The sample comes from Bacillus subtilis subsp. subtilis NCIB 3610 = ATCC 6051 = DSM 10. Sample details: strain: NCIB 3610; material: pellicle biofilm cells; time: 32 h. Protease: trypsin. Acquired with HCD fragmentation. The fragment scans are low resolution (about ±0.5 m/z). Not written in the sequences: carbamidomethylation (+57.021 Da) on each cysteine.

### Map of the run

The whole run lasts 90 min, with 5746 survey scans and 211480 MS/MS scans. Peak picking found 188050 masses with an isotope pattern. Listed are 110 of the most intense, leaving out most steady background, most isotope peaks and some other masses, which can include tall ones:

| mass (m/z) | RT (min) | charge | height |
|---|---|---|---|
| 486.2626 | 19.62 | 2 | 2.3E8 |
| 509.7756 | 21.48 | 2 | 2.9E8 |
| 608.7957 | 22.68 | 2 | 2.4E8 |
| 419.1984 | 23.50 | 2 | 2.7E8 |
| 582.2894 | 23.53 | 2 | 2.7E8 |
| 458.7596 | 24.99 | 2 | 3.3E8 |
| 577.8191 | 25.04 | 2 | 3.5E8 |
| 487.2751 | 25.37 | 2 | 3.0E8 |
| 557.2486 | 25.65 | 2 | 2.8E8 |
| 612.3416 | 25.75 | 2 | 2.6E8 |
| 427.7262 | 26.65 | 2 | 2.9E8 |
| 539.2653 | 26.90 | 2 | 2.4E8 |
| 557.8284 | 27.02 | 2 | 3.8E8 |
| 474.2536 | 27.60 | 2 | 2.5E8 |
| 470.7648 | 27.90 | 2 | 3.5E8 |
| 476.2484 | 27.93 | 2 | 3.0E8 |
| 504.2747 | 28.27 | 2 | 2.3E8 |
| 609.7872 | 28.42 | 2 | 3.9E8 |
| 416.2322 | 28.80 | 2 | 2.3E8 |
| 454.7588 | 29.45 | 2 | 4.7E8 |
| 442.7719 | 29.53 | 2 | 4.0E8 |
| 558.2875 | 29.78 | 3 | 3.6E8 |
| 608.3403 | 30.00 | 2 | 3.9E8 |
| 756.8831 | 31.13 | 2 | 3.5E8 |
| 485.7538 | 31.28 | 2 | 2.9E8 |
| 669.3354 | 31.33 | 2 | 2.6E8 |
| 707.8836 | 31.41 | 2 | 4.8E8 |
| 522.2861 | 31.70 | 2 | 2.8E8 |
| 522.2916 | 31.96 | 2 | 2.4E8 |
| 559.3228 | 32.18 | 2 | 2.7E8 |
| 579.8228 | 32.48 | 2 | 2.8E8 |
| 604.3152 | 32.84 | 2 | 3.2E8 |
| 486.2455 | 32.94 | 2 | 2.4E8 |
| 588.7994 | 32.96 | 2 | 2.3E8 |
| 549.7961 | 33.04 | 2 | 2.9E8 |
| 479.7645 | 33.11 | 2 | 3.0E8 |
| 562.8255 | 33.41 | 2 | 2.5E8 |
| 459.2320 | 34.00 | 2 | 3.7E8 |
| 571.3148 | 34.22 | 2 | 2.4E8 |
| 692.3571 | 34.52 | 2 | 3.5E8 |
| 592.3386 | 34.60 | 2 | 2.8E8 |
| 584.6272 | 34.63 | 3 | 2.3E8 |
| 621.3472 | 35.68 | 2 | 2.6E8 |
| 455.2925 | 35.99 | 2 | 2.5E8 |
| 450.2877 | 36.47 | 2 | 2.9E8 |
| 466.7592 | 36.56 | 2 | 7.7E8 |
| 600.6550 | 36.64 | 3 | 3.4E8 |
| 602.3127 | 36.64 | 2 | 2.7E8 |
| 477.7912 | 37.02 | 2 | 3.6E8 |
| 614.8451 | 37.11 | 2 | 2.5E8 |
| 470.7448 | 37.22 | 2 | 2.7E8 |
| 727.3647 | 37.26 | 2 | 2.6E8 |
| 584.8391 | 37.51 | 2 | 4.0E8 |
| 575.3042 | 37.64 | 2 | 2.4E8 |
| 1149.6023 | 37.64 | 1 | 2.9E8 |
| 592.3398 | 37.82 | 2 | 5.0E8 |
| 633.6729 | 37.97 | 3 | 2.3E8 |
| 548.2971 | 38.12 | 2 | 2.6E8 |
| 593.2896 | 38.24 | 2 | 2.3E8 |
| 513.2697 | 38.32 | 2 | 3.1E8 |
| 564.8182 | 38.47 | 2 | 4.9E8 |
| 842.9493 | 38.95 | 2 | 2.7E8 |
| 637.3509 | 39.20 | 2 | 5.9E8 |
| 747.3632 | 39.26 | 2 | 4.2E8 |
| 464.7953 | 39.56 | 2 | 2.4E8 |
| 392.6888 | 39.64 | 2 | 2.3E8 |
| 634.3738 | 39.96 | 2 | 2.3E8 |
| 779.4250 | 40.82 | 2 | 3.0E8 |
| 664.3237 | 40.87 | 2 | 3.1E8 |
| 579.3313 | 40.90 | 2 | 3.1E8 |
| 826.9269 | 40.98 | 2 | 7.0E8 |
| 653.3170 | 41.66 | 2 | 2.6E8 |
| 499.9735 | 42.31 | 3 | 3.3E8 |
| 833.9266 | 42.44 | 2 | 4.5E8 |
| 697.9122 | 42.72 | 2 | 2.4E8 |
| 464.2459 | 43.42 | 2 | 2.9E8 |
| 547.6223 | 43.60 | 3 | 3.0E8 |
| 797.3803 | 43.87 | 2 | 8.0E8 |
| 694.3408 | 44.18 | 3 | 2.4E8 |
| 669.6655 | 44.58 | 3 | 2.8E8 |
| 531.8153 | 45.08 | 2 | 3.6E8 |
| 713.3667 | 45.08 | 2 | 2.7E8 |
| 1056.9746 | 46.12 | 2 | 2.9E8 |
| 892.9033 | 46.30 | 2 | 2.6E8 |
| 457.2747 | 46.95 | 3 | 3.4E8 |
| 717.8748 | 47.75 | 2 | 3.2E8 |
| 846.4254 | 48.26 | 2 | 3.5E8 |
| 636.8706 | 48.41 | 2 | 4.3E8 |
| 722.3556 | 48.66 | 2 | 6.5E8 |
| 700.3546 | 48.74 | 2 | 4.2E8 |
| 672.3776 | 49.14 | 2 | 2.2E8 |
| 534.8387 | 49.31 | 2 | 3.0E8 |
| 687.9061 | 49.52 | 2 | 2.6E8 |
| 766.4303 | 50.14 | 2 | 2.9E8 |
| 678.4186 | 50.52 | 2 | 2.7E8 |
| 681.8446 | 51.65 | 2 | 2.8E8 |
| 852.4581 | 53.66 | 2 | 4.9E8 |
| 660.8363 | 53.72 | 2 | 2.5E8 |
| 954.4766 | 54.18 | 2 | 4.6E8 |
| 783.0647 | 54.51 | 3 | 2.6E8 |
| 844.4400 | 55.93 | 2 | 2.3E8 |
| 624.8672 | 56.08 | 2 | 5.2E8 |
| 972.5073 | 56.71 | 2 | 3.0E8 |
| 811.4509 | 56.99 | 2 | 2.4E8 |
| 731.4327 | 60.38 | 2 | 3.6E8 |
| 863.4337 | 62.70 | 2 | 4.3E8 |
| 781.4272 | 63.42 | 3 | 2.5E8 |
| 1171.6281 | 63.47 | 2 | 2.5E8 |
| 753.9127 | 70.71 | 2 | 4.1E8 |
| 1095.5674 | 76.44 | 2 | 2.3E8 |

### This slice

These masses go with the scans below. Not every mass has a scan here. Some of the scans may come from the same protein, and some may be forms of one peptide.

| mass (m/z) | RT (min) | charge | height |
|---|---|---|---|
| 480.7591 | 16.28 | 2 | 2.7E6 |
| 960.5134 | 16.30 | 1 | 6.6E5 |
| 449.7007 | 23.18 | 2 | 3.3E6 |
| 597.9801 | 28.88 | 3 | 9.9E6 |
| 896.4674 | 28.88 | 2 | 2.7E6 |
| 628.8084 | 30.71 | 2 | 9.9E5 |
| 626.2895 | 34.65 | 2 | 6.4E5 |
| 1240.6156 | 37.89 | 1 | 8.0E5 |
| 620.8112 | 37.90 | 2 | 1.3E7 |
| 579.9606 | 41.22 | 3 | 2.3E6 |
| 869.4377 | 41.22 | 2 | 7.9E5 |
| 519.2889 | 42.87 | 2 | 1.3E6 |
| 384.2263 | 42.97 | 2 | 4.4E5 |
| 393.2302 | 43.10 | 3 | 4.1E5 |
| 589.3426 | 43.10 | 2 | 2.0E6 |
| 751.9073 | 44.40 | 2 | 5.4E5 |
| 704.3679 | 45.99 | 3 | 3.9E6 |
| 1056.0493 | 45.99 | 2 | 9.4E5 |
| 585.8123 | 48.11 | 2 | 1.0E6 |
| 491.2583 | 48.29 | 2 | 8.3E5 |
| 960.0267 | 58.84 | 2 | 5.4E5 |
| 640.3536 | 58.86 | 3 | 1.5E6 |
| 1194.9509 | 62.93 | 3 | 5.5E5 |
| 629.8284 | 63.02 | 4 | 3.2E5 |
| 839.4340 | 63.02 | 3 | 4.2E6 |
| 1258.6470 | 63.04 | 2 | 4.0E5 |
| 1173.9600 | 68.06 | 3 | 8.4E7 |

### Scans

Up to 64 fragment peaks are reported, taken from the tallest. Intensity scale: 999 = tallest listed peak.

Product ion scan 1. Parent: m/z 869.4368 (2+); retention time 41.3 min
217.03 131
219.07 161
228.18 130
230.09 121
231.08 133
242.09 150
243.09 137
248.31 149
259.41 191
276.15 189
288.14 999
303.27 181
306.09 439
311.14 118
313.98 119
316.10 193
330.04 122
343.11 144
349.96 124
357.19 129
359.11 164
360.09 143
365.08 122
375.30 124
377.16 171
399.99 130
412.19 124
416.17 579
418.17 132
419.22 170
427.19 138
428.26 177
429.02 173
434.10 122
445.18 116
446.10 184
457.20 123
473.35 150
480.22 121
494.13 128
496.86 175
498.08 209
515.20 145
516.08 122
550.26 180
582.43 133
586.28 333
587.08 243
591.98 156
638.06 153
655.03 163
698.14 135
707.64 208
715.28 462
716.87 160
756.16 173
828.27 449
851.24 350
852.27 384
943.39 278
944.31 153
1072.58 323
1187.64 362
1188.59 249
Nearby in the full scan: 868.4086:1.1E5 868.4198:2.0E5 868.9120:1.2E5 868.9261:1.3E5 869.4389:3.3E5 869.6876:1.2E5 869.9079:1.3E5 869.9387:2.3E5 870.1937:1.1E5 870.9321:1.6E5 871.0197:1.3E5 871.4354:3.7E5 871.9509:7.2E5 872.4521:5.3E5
Matched peaks: [(303.27, "y2"), (416.17, "y3"), (515.20, "y4"), (586.28, "y5"), (715.28, "y6"), (828.27, "y7"), (943.39, "y8"), (1072.58, "y9"), (1187.64, "y10"), (716.87, "y13^2+"), (306.09, "b3"), (377.16, "b4"), (288.14, "b3-H2O"), (359.11, "b4-H2O"), (446.10, "b5-H2O"), (638.06, "a7 or y11^2+"), (944.31, "y8 isotope"), (1188.59, "y10 isotope")]
Candidates, best first:
- GTFASSDEDIEAVLKR - almost certain

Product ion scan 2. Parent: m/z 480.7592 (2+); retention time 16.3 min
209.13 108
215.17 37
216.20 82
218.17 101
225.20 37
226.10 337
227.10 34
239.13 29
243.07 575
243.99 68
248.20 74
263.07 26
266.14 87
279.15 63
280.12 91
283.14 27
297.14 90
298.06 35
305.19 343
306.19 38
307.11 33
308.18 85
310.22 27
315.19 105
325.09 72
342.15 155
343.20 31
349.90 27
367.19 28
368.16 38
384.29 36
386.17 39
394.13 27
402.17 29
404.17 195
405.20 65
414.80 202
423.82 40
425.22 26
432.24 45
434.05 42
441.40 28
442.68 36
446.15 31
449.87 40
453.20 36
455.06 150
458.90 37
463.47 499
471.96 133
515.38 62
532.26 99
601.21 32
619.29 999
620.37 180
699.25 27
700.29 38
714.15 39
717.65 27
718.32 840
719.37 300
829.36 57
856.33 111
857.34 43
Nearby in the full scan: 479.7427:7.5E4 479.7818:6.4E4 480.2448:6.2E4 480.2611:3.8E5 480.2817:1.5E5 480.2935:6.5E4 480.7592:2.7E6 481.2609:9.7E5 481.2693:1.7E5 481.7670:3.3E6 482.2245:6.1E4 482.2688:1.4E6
Matched peaks: [(218.17, "y2"), (305.19, "y3"), (404.17, "y4"), (532.26, "y5"), (619.29, "y6"), (718.32, "y7"), (243.07, "b2"), (342.15, "b3"), (386.17, "y4-H2O"), (601.21, "y6-H2O"), (700.29, "y7-H2O"), (829.36, "y8-NH3"), (414.80, "y8-H2O^2+"), (226.10, "b2-NH3"), (325.09, "b3-NH3"), (215.17, "a2"), (471.96, "precursor-H2O^2+"), (405.20, "y4 isotope"), (620.37, "y6 isotope"), (719.37, "y7 isotope")]
Candidates, best first:
- NQVSQVSAK - almost certain

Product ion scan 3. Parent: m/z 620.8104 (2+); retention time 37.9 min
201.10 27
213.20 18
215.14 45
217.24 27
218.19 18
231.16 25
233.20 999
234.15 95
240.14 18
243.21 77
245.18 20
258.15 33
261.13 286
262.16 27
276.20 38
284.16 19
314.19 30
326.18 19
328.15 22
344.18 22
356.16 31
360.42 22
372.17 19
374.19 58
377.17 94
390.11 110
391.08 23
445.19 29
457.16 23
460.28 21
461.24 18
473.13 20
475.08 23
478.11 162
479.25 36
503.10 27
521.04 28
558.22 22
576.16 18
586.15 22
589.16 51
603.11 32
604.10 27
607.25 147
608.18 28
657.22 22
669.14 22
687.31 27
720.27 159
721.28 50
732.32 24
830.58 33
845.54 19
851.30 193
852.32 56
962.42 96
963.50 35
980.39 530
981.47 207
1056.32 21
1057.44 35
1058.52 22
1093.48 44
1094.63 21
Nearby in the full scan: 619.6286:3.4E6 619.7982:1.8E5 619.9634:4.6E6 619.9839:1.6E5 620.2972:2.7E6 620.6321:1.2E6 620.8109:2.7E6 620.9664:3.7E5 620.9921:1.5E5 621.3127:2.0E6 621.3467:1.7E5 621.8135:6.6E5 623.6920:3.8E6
Matched peaks: [(276.20, "y2"), (377.17, "y3"), (478.11, "y4"), (607.25, "y5"), (720.27, "y6"), (851.30, "y7"), (980.39, "y8"), (1093.48, "y9"), (261.13, "b2"), (390.11, "b3"), (521.04, "b4"), (258.15, "y2-H2O"), (460.28, "y4-H2O"), (589.16, "y5-H2O"), (962.42, "y8-H2O"), (243.21, "b2-H2O"), (372.17, "b3-H2O"), (503.10, "b4-H2O"), (233.20, "a2"), (391.08, "b3 isotope"), (479.25, "y4 isotope"), (608.18, "y5 isotope"), (721.28, "y6 isotope"), (852.32, "y7 isotope"), (963.50, "y8-H2O isotope"), (981.47, "y8 isotope"), (1094.63, "y9 isotope")]
Candidates, best first:
- FIEMIETTEK - almost certain

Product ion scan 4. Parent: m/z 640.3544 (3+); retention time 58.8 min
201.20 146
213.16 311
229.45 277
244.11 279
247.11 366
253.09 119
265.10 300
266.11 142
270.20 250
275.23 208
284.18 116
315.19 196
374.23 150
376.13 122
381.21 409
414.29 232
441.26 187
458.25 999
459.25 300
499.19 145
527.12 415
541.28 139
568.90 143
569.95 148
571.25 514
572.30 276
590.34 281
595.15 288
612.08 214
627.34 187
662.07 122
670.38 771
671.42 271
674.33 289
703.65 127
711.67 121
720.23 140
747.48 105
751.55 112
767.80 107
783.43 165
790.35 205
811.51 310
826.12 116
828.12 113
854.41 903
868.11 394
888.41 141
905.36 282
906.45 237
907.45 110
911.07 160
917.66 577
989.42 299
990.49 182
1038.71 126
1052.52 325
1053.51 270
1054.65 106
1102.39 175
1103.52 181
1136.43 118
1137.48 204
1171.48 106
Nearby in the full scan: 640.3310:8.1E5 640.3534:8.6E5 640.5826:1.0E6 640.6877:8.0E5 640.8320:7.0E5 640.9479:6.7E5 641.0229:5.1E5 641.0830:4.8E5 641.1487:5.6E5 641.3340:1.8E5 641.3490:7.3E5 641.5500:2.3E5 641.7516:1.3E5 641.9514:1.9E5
Matched peaks: [(458.25, "y3"), (571.25, "y4"), (670.38, "y5"), (783.43, "y6"), (854.41, "y14^2+"), (569.95, "y14^3+"), (213.16, "b2"), (270.20, "b3"), (568.90, "b10^2+"), (441.26, "y3-NH3"), (459.25, "y3 isotope"), (671.42, "y5 isotope")]
Candidates, best first:
- VLGFFGKEEELVIPWR - highly likely

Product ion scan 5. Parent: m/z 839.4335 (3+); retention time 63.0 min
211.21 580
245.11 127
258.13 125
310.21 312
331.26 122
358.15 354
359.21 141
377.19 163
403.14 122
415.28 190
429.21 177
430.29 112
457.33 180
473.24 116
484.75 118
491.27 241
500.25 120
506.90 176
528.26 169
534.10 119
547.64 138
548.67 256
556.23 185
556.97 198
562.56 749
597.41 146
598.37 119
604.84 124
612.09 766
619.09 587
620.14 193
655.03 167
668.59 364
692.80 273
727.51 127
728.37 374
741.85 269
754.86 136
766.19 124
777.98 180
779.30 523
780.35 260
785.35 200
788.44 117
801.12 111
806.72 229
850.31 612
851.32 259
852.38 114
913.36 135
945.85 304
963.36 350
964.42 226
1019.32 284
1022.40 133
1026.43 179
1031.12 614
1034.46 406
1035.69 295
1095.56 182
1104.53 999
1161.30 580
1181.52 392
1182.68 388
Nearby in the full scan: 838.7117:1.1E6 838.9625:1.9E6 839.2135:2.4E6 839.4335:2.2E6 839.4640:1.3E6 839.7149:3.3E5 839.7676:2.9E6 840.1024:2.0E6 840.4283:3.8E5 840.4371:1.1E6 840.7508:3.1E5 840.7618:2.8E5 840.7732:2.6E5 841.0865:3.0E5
Matched peaks: [(377.19, "y3"), (491.27, "y4"), (619.09, "y6"), (779.30, "y7"), (850.31, "y8"), (963.36, "y9"), (1034.46, "y10"), (1181.52, "y11"), (945.85, "y17^2+"), (1104.53, "y20^2+"), (310.21, "b3"), (457.33, "b4"), (612.09, "b11^2+"), (741.85, "b13^2+"), (258.13, "y2-H2O"), (473.24, "y4-H2O"), (429.21, "a4"), (668.59, "b12^2+ or y18^3+"), (620.14, "y6 isotope"), (851.32, "y8 isotope"), (964.42, "y9 isotope")]
Candidates, best first:
- VPLFGICLGHQLFALACGANTEK - almost certain

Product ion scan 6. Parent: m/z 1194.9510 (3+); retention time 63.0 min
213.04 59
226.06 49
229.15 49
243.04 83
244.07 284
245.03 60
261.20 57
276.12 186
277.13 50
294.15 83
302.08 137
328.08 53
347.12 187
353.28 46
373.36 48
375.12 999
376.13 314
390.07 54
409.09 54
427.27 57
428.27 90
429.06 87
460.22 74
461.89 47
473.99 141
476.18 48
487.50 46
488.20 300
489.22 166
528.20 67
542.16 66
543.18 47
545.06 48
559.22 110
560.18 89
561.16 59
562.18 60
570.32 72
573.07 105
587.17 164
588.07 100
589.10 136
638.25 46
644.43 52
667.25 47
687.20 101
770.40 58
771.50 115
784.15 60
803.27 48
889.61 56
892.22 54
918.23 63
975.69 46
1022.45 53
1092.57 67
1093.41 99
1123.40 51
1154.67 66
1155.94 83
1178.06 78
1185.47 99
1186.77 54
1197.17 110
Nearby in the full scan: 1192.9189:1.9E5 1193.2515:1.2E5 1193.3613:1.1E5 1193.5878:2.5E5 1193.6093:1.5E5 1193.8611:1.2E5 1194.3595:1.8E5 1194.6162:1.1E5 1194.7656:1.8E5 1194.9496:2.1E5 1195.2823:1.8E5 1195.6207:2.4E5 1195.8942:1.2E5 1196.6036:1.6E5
Matched peaks: [(244.07, "y2"), (570.32, "y6"), (771.50, "y8"), (1185.47, "y12"), (1154.67, "y22^2+"), (276.12, "b2"), (375.12, "b3"), (488.20, "b4"), (587.17, "b5"), (294.15, "b5^2+"), (473.99, "b8^2+"), (1093.41, "b19^2+"), (667.25, "y7-NH3"), (347.12, "a3"), (559.22, "a5"), (376.13, "b3 isotope")]
Candidates, best first:
- CDVIVVPYNITAEEVLQLKPDGIMLSNGPGDPK via the M+1 peak - highly likely

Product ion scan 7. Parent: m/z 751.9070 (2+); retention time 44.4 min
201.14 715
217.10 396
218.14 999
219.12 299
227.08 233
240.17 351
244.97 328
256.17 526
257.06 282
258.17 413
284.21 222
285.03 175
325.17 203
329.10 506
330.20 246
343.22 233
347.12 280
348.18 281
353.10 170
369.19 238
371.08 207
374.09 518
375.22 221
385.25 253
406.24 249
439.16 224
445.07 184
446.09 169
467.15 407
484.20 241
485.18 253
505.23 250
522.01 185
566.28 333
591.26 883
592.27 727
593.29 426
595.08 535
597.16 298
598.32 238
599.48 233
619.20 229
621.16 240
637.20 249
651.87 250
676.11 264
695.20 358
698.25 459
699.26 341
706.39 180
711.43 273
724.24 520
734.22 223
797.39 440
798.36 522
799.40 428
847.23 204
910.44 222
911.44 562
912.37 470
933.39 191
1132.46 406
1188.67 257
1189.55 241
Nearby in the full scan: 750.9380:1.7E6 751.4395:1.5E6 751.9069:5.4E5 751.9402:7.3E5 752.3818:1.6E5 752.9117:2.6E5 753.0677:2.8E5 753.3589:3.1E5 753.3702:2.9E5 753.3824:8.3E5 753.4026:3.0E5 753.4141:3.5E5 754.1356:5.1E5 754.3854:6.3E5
Matched peaks: [(406.24, "y4"), (505.23, "y5"), (619.20, "y6"), (847.23, "y8"), (1132.46, "y11"), (258.17, "b3"), (371.08, "b4"), (240.17, "b3-H2O"), (353.10, "b4-H2O"), (343.22, "a4")]
Candidates, best first:
- LGSIGDIDINVTTGK - highly likely

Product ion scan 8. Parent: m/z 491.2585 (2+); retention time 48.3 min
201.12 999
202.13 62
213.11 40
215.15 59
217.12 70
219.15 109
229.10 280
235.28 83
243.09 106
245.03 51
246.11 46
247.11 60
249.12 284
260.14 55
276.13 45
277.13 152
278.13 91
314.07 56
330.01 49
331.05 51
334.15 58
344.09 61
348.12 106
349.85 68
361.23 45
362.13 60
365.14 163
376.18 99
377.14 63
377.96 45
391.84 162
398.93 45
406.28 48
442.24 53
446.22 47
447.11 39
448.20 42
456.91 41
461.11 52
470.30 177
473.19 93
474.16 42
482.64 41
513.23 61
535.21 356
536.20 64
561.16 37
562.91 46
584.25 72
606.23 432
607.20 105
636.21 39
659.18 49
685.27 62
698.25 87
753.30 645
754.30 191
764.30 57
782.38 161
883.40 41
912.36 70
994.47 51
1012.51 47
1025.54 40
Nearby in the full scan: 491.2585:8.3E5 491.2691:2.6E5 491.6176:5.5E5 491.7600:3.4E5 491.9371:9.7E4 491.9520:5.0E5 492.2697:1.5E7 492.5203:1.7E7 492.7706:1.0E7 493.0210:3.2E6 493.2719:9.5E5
Matched peaks: [(278.13, "y2"), (365.14, "y3"), (535.21, "y5"), (606.23, "y6"), (753.30, "y7"), (229.10, "b2"), (376.18, "b3"), (260.14, "y2-H2O"), (461.11, "y4-NH3"), (201.12, "a2"), (348.12, "a3 or y3-NH3"), (536.20, "y5 isotope"), (607.20, "y6 isotope"), (754.30, "y7 isotope")]
Candidates, best first:
- DLFAGLSMK - almost certain

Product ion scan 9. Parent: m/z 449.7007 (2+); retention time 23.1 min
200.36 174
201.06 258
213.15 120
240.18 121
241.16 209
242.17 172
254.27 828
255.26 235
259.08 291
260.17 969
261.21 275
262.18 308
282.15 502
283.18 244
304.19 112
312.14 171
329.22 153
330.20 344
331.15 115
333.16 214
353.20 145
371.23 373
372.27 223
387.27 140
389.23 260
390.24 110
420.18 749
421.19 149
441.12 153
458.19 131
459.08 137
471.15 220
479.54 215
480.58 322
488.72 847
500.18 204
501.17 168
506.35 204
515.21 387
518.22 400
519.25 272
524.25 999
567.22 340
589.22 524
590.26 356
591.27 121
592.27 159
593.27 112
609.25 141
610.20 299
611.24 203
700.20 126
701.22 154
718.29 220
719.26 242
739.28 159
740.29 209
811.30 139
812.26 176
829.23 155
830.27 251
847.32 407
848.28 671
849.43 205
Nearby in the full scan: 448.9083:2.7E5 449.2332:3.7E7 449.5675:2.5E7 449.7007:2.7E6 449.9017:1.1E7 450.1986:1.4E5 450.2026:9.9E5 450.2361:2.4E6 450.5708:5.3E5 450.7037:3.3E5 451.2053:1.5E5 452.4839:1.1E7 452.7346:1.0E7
Matched peaks: -
Candidates, best first: none found

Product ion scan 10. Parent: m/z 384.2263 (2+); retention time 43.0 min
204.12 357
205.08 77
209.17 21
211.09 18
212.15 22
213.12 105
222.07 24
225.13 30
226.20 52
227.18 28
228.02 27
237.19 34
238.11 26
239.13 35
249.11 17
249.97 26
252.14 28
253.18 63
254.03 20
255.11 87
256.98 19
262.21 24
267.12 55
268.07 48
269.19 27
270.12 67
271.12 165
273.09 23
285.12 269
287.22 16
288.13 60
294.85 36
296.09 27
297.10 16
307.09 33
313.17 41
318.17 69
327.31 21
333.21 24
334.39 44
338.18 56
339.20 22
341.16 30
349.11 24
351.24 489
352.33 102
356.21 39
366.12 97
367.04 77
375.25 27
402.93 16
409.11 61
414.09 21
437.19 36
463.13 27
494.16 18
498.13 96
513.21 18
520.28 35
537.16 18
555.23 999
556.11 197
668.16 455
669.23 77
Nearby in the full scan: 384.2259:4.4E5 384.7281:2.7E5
Matched peaks: [(204.12, "y2"), (351.24, "y3"), (498.13, "y4"), (555.23, "y5"), (668.16, "y6"), (213.12, "b2"), (270.12, "b3"), (252.14, "b3-H2O"), (352.33, "y3 isotope"), (556.11, "y5 isotope"), (669.23, "y6 isotope")]
Candidates, best first:
- VLGFFGK - almost certain

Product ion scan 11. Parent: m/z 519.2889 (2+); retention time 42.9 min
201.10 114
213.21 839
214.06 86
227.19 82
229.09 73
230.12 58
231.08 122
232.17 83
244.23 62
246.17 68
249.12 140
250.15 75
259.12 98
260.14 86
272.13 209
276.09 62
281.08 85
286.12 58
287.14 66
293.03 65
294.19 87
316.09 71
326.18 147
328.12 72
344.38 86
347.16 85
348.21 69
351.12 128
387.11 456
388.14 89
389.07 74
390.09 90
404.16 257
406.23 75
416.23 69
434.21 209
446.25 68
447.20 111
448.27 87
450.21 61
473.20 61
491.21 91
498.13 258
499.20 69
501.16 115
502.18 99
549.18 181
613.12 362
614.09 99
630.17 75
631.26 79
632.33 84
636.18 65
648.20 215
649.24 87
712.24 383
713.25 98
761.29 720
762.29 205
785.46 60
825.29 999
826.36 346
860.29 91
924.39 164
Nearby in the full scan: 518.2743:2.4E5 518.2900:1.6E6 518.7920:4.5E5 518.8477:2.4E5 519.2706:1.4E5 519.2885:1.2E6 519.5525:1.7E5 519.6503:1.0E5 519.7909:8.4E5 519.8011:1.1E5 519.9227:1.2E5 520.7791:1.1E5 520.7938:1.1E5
Matched peaks: [(294.19, "y2"), (351.12, "y3"), (498.13, "y4"), (613.12, "y5"), (712.24, "y6"), (825.29, "y7"), (924.39, "y8"), (213.21, "b2"), (326.18, "b3"), (276.09, "y2-H2O"), (499.20, "y4 isotope"), (614.09, "y5 isotope"), (713.25, "y6 isotope"), (826.36, "y7 isotope")]
Candidates, best first:
- IVLVDFGM[Oxidation]K - almost certain

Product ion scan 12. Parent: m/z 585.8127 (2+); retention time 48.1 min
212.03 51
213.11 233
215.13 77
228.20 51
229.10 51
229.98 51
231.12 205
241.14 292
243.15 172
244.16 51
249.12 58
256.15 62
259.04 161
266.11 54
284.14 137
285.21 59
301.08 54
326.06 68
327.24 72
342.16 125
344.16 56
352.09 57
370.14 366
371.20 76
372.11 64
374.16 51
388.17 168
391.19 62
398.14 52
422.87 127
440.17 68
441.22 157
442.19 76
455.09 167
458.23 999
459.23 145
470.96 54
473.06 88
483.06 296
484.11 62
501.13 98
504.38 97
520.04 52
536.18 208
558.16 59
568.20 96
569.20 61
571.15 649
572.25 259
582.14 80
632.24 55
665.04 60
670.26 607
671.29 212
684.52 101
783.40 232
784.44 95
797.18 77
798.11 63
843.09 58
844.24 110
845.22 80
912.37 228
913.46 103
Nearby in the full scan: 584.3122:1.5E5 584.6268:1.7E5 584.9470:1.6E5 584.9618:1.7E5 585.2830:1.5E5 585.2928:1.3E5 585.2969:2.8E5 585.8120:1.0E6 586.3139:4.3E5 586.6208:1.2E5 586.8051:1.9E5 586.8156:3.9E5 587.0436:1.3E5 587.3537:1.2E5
Compared with scan 4, this peptide measures about 748.43 Da lighter. Shared peaks include that scan's y3, y4, y5 and y6.
Matched peaks: [(458.23, "y3"), (571.15, "y4"), (670.26, "y5"), (783.40, "y6"), (912.37, "y7"), (259.04, "b2"), (388.17, "b3"), (501.13, "b4"), (344.16, "y2-NH3"), (440.17, "y3-H2O"), (441.22, "y3-NH3"), (241.14, "b2-H2O"), (370.14, "b3-H2O"), (483.06, "b4-H2O"), (582.14, "b5-H2O"), (231.12, "a2"), (371.20, "b3-H2O isotope"), (459.23, "y3 isotope"), (484.11, "b4-H2O isotope"), (572.25, "y4 isotope"), (671.29, "y5 isotope"), (784.44, "y6 isotope"), (913.46, "y7 isotope")]
Candidates, best first:
- EEELVIPWR - almost certain

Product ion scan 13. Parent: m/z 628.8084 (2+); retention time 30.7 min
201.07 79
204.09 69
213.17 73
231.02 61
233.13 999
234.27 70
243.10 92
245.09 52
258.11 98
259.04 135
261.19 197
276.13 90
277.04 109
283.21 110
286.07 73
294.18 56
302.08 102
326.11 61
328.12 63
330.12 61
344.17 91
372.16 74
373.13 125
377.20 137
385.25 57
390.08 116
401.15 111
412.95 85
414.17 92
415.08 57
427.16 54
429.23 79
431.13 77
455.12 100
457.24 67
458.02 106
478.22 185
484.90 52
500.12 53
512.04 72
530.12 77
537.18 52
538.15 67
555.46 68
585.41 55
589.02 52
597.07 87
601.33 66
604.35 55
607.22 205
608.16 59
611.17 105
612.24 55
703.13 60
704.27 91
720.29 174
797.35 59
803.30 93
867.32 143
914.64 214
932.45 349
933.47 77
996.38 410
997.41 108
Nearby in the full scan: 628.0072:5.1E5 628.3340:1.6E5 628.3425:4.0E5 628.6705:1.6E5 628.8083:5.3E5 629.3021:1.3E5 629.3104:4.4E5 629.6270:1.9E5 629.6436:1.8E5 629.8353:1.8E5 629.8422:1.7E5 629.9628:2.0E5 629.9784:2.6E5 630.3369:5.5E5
Compared with scan 3, the neutral mass is about 16.00 Da heavier. Recurring here: that scan's b2, b3, y2, y3, y4, y5 and y6. Moved by the same mass: that scan's b4 to 537.18, y7 to 867.32, y8 to 996.38.
Matched peaks: [(276.13, "y2"), (377.20, "y3"), (478.22, "y4"), (607.22, "y5"), (720.29, "y6"), (867.32, "y7"), (996.38, "y8"), (261.19, "b2"), (390.08, "b3"), (537.18, "b4"), (258.11, "y2-H2O"), (259.04, "y2-NH3"), (243.10, "b2-H2O"), (372.16, "b3-H2O"), (373.13, "b3-NH3"), (233.13, "a2"), (608.16, "y5 isotope"), (997.41, "y8 isotope")]
Candidates, best first:
- FIEM[Oxidation]IETTEK - almost certain

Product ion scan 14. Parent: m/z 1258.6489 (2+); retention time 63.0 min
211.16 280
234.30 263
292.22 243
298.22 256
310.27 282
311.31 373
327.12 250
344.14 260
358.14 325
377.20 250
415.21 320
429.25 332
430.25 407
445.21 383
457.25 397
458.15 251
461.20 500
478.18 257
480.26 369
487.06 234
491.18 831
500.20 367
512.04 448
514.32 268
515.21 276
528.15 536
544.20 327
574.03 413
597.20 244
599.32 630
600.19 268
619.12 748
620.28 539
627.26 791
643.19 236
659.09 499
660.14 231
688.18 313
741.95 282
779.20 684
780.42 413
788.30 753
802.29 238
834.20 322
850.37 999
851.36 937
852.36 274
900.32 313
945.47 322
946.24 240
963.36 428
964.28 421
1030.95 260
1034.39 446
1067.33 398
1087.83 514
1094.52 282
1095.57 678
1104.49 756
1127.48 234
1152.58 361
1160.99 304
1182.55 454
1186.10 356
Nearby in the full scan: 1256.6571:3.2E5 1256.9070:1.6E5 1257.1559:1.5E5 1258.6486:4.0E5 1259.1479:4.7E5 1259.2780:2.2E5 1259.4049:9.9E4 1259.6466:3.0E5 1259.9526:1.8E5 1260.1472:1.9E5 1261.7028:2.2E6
Same neutral mass as scan 5, in a different charge state and at about the same time. Recurring here: that scan's y3, y4, y6, y7, y8, y9, y10 and y17^2+.
Matched peaks: [(377.20, "y3"), (491.18, "y4"), (619.12, "y6"), (779.20, "y7"), (850.37, "y8"), (963.36, "y9"), (1034.39, "y10"), (945.47, "y17^2+"), (1030.95, "y19^2+"), (310.27, "b3"), (457.25, "b4"), (514.32, "b5"), (627.26, "b6"), (900.32, "b8"), (1094.52, "b10"), (741.95, "b13^2+"), (292.22, "b3-H2O"), (599.32, "a6")]
Candidates, best first:
- VPLFGICLGHQLFALACGANTEK - almost certain

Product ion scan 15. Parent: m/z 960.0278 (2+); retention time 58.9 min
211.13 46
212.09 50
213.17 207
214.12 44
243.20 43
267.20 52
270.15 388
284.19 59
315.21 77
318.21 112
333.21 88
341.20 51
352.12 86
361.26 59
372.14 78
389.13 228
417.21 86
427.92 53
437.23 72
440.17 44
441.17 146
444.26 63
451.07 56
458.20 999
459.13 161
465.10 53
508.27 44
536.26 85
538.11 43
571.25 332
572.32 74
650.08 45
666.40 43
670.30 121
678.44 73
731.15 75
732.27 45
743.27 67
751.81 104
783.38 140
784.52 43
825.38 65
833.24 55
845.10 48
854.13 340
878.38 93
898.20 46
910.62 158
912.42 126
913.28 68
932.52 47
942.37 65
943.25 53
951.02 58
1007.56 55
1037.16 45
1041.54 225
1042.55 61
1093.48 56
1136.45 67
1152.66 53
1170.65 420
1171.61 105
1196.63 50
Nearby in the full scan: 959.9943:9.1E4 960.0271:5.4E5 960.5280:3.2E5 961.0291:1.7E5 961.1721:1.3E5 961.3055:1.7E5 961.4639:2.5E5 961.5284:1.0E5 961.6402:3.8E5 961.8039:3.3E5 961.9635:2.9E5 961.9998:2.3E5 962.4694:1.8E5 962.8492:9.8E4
The same neutral mass as scan 4, in a different charge state and at about the same time. The peaks in common include that scan's b2, b3, y3, y4, y5, y6 and y14^2+.
Matched peaks: [(361.26, "y2"), (458.20, "y3"), (571.25, "y4"), (670.30, "y5"), (783.38, "y6"), (912.42, "y7"), (1041.54, "y8"), (1170.65, "y9"), (678.44, "y11^2+"), (751.81, "y12^2+"), (825.38, "y13^2+"), (854.13, "y14^2+"), (910.62, "y15^2+"), (213.17, "b2"), (270.15, "b3"), (417.21, "b4"), (878.38, "b8"), (1007.56, "b9"), (1136.45, "b10"), (440.17, "y3-H2O"), (441.17, "y3-NH3"), (1152.66, "y9-H2O"), (389.13, "a4"), (536.26, "a5"), (951.02, "precursor-H2O^2+"), (459.13, "y3 isotope"), (572.32, "y4 isotope"), (784.52, "y6 isotope"), (913.28, "y7 isotope"), (1042.55, "y8 isotope"), (1171.61, "y9 isotope")]
Candidates, best first:
- VLGFFGKEEELVIPWR - almost certain

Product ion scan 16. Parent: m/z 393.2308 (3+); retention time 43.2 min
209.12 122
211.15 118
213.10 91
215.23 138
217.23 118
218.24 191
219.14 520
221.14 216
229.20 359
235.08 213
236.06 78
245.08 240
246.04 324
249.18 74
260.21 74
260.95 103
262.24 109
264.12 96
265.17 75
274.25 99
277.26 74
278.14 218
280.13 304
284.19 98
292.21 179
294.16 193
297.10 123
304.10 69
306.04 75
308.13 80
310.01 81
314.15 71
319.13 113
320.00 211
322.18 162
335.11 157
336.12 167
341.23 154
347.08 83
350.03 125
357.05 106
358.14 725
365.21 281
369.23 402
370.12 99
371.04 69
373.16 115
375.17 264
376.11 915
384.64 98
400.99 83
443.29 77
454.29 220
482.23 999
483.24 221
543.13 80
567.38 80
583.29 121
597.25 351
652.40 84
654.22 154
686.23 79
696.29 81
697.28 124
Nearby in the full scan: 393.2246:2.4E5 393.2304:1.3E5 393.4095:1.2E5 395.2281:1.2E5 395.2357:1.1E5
Matched peaks: [(278.14, "y2"), (335.11, "y3"), (482.23, "y4"), (597.25, "y5"), (696.29, "y6"), (369.23, "b3"), (260.21, "y2-H2O"), (341.23, "a3"), (370.12, "b3 isotope"), (483.24, "y4 isotope")]
Candidates, best first:
- RIVLVDFGMK - almost certain

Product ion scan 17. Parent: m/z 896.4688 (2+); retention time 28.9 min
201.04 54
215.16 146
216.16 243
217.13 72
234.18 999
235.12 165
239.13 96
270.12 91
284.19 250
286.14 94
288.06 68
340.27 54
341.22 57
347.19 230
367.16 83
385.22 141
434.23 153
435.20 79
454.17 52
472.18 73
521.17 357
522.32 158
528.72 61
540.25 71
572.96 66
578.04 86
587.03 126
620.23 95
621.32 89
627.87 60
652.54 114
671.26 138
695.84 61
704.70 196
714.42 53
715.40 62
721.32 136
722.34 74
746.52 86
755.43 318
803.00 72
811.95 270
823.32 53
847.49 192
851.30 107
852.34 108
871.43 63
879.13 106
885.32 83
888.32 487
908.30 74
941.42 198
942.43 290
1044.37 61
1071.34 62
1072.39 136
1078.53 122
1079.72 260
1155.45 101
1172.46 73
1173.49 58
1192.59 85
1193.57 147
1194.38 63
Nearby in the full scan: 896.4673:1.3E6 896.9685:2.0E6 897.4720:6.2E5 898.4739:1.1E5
Matched peaks: [(234.18, "y2"), (347.19, "y3"), (434.23, "y4"), (521.17, "y5"), (620.23, "y6"), (721.32, "y7"), (941.42, "y9"), (1078.53, "y10"), (1192.59, "y11"), (284.19, "b3"), (385.22, "b4"), (472.18, "b5"), (714.42, "b7"), (851.30, "b8"), (908.30, "b9"), (1172.46, "b11"), (216.16, "y2-H2O"), (367.16, "b4-H2O"), (454.17, "b5-H2O"), (1155.45, "b11-NH3"), (888.32, "precursor-NH3^2+"), (522.32, "y5 isotope"), (722.34, "y7 isotope"), (1173.49, "b11 isotope")]
Candidates, best first:
- VALTSQNHGYTVSSISK - almost certain

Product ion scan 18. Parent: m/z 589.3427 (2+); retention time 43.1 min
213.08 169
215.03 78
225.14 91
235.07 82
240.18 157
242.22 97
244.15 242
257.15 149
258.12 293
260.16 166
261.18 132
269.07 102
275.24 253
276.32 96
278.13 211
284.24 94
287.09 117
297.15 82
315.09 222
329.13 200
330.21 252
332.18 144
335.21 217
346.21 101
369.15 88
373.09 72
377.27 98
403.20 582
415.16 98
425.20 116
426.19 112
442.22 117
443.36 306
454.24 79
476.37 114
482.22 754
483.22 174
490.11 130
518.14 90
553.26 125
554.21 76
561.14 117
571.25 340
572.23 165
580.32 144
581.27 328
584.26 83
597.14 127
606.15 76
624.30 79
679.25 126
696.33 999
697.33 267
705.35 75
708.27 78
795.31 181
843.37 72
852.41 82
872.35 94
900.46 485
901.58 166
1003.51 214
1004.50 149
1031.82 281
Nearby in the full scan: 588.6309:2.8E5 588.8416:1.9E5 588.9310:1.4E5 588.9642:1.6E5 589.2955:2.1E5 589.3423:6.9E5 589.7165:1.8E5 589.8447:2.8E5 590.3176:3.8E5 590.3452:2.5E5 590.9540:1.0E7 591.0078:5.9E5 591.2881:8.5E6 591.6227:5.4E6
The same neutral mass as scan 16, in a different charge state and at about the same time. The peaks in common include scan 16's b3, y2, y3, y4, y5 and y6.
Matched peaks: [(278.13, "y2"), (335.21, "y3"), (482.22, "y4"), (597.14, "y5"), (696.33, "y6"), (369.15, "b3"), (581.27, "b5"), (843.37, "b7"), (900.46, "b8"), (260.16, "y2-H2O"), (242.22, "a2"), (454.24, "a4"), (679.25, "y6-NH3 or b6-NH3"), (1003.51, "y9-H2O or a9"), (483.22, "y4 isotope"), (697.33, "y6 isotope"), (901.58, "b8 isotope")]
Candidates, best first:
- RIVLVDFGMK - almost certain

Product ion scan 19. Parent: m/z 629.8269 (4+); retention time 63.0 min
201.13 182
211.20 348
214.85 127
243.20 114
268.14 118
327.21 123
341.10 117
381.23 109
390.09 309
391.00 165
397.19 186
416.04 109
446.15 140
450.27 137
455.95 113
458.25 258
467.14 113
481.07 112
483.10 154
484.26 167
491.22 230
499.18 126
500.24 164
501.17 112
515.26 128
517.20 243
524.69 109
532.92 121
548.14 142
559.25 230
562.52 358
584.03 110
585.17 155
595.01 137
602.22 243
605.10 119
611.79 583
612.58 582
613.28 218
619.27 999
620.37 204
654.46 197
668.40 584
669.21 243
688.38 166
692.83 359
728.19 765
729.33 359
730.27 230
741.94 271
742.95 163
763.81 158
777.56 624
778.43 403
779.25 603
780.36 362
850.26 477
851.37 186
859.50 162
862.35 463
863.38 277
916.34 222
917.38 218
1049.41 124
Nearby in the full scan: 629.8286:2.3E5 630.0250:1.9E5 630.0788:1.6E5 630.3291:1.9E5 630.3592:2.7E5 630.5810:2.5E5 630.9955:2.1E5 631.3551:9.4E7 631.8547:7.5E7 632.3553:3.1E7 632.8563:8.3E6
The same neutral mass as scan 5, at another charge and at about the same time. The peaks in common include scan 5's b11^2+, b13^2+, y4, y6, y7 and y8.
Matched peaks: [(491.22, "y4"), (562.52, "y5"), (619.27, "y6"), (779.25, "y7"), (390.09, "y7^2+"), (850.26, "y8"), (611.79, "b11^2+"), (668.40, "b12^2+"), (741.94, "b13^2+"), (777.56, "b14^2+"), (602.22, "y6-NH3"), (620.37, "y6 isotope"), (851.37, "y8 isotope")]
Candidates, best first:
- VPLFGICLGHQLFALACGANTEK - almost certain

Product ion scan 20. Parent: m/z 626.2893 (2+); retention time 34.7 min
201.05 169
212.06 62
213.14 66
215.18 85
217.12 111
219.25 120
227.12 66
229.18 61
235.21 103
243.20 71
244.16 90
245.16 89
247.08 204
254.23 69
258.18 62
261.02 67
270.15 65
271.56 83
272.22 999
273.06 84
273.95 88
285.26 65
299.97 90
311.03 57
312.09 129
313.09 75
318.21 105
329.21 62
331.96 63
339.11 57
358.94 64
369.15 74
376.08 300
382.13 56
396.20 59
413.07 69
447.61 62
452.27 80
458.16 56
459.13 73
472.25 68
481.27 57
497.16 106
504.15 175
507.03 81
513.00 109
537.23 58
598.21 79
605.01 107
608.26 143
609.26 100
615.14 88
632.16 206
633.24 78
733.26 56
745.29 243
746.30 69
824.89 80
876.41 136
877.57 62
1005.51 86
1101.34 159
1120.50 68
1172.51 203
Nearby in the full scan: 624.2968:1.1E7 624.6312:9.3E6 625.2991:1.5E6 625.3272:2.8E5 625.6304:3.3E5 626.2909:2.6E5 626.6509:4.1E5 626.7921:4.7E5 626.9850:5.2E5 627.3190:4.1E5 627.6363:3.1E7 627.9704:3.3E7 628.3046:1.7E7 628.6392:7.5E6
Matched peaks: [(504.15, "y4"), (632.16, "y5"), (745.29, "y6"), (876.41, "y7"), (1005.51, "y8"), (1120.50, "y9"), (247.08, "b2"), (376.08, "b3"), (507.03, "b4"), (272.22, "y2-H2O"), (615.14, "y5-NH3"), (229.18, "b2-H2O"), (633.24, "y5 isotope"), (746.30, "y6 isotope"), (877.57, "y7 isotope")]
Candidates, best first:
- MDEMIQTIDR - almost certain

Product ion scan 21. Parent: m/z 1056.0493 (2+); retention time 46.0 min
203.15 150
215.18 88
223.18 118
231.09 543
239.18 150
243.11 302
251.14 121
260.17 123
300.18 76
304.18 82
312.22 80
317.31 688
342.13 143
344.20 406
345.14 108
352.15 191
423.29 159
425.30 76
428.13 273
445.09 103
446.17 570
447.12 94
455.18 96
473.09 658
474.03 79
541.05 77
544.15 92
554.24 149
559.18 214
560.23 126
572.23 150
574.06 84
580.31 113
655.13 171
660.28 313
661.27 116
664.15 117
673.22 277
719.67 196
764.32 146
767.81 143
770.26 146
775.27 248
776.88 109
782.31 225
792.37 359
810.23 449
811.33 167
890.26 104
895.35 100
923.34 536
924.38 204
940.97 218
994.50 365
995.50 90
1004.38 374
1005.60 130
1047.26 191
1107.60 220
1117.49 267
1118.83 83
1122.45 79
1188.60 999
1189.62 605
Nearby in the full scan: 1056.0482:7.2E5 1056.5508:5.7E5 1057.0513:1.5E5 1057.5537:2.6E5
Matched peaks: [(260.17, "y2"), (317.31, "y3"), (446.17, "y4"), (559.18, "y5"), (660.28, "y6"), (775.27, "y7"), (890.26, "y8"), (1004.38, "y9"), (1117.49, "y10"), (1188.60, "y11"), (770.26, "y14^2+"), (940.97, "y17^2+"), (231.09, "b2"), (344.20, "b3"), (473.09, "b4"), (572.23, "b5"), (673.22, "b6"), (810.23, "b7"), (923.34, "b8"), (994.50, "b9"), (1107.60, "b10"), (300.18, "y3-NH3"), (428.13, "y4-H2O"), (541.05, "y5-H2O"), (455.18, "b4-H2O"), (655.13, "b6-H2O"), (792.37, "b7-H2O"), (203.15, "a2"), (445.09, "a4"), (544.15, "a5"), (782.31, "a7"), (895.35, "a8"), (554.24, "b5-H2O or b10^2+"), (1047.26, "precursor-H2O^2+"), (447.12, "y4 isotope"), (474.03, "b4 isotope"), (661.27, "y6 isotope"), (811.33, "b7 isotope"), (924.38, "b8 isotope"), (995.50, "b9 isotope"), (1189.62, "y11 isotope")]
Candidates, best first:
- TELEVTHIAINDDTIEGLK - almost certain

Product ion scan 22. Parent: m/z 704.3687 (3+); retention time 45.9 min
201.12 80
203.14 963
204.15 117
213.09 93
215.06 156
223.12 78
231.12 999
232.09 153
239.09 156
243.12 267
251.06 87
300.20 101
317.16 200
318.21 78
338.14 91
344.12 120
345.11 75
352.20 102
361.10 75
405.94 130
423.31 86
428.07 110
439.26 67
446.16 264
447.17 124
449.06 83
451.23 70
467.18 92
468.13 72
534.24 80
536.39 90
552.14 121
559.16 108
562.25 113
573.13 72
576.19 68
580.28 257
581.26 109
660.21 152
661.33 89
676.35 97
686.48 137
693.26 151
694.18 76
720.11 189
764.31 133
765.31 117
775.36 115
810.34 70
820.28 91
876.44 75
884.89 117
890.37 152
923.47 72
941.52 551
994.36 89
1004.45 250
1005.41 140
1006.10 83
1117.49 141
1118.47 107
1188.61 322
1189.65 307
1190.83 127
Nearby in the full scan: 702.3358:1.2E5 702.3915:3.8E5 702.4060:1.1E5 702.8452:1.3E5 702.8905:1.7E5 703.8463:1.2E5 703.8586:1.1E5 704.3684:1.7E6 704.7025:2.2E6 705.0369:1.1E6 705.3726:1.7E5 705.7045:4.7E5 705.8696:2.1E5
The same neutral mass as scan 21, in a different charge state and at about the same time. Recurring here: scan 21's b9, y3, y4, y7, y8, y9, y10 and y11.
Matched peaks: [(317.16, "y3"), (446.16, "y4"), (775.36, "y7"), (890.37, "y8"), (1004.45, "y9"), (1117.49, "y10"), (1188.61, "y11"), (720.11, "y13^2+"), (884.89, "y16^2+"), (231.12, "b2"), (344.12, "b3"), (810.34, "b7"), (405.94, "b7^2+"), (923.47, "b8"), (994.36, "b9"), (243.12, "y2-NH3"), (213.09, "b2-H2O"), (203.14, "a2"), (559.16, "y10^2+ or y5"), (1118.47, "y10 isotope")]
Candidates, best first:
- TELEVTHIAINDDTIEGLK - almost certain

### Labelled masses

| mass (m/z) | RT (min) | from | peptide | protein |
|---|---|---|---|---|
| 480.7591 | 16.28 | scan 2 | NQVSQVSAK | pyrAA |
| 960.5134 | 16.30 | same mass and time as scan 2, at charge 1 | NQVSQVSAK | pyrAA |
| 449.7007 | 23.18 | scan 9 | unlabelled | - |
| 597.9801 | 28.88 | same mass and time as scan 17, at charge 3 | VALTSQNHGYTVSSISK | pyrAA |
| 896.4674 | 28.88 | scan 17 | VALTSQNHGYTVSSISK | pyrAA |
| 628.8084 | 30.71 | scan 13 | FIEM[Oxidation]IETTEK | pyrAA |
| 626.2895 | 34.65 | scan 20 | MDEMIQTIDR | mta |
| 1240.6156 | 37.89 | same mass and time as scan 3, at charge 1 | FIEMIETTEK | pyrAA |
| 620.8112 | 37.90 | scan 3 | FIEMIETTEK | pyrAA |
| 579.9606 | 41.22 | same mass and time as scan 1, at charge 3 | GTFASSDEDIEAVLKR | pyrAA |
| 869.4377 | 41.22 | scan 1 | GTFASSDEDIEAVLKR | pyrAA |
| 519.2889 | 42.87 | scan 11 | IVLVDFGM[Oxidation]K | pyrAA |
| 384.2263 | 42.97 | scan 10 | VLGFFGK | ylmC |
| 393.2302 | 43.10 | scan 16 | RIVLVDFGMK | pyrAA |
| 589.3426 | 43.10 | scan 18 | RIVLVDFGMK | pyrAA |
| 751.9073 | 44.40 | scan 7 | LGSIGDIDINVTTGK | ylmC |
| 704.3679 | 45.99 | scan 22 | TELEVTHIAINDDTIEGLK | pyrAA |
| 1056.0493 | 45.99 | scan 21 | TELEVTHIAINDDTIEGLK | pyrAA |
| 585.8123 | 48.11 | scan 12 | EEELVIPWR | ylmC |
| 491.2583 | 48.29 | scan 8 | DLFAGLSMK | mta |
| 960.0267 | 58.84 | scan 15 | VLGFFGKEEELVIPWR | ylmC |
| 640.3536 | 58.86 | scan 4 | VLGFFGKEEELVIPWR | ylmC |
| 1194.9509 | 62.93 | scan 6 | CDVIVVPYNITAEEVLQLKPDGIMLSNGPGDPK via the M+1 peak | pyrAA |
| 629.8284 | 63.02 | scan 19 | VPLFGICLGHQLFALACGANTEK | pyrAA |
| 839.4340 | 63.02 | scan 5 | VPLFGICLGHQLFALACGANTEK | pyrAA |
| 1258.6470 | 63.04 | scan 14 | VPLFGICLGHQLFALACGANTEK | pyrAA |
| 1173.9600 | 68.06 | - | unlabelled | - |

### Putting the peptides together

- Scans 1, 2, 3, 5, 6, 11, 13, 14, 16, 17, 18, 19, 21 and 22: 9 peptides of Carbamoyl phosphate synthase pyrimidine-specific small chain (pyrAA, P25993). These scans cover residues 128-143, 152-160, 171-180, 192-224, 240-262, 282-317 and 346-355 of its 364 residues.
- Scans 4, 7, 10, 12 and 15: 4 peptides of Probable sporulation protein YlmC (ylmC, O31725). These scans cover residues 21-35 and 47-62 of its 81 residues.
- Scans 8 and 20: 2 peptides of HTH-type transcriptional activator mta (mta, P71039). These scans cover residues 94-103 and 118-126 of its 257 residues.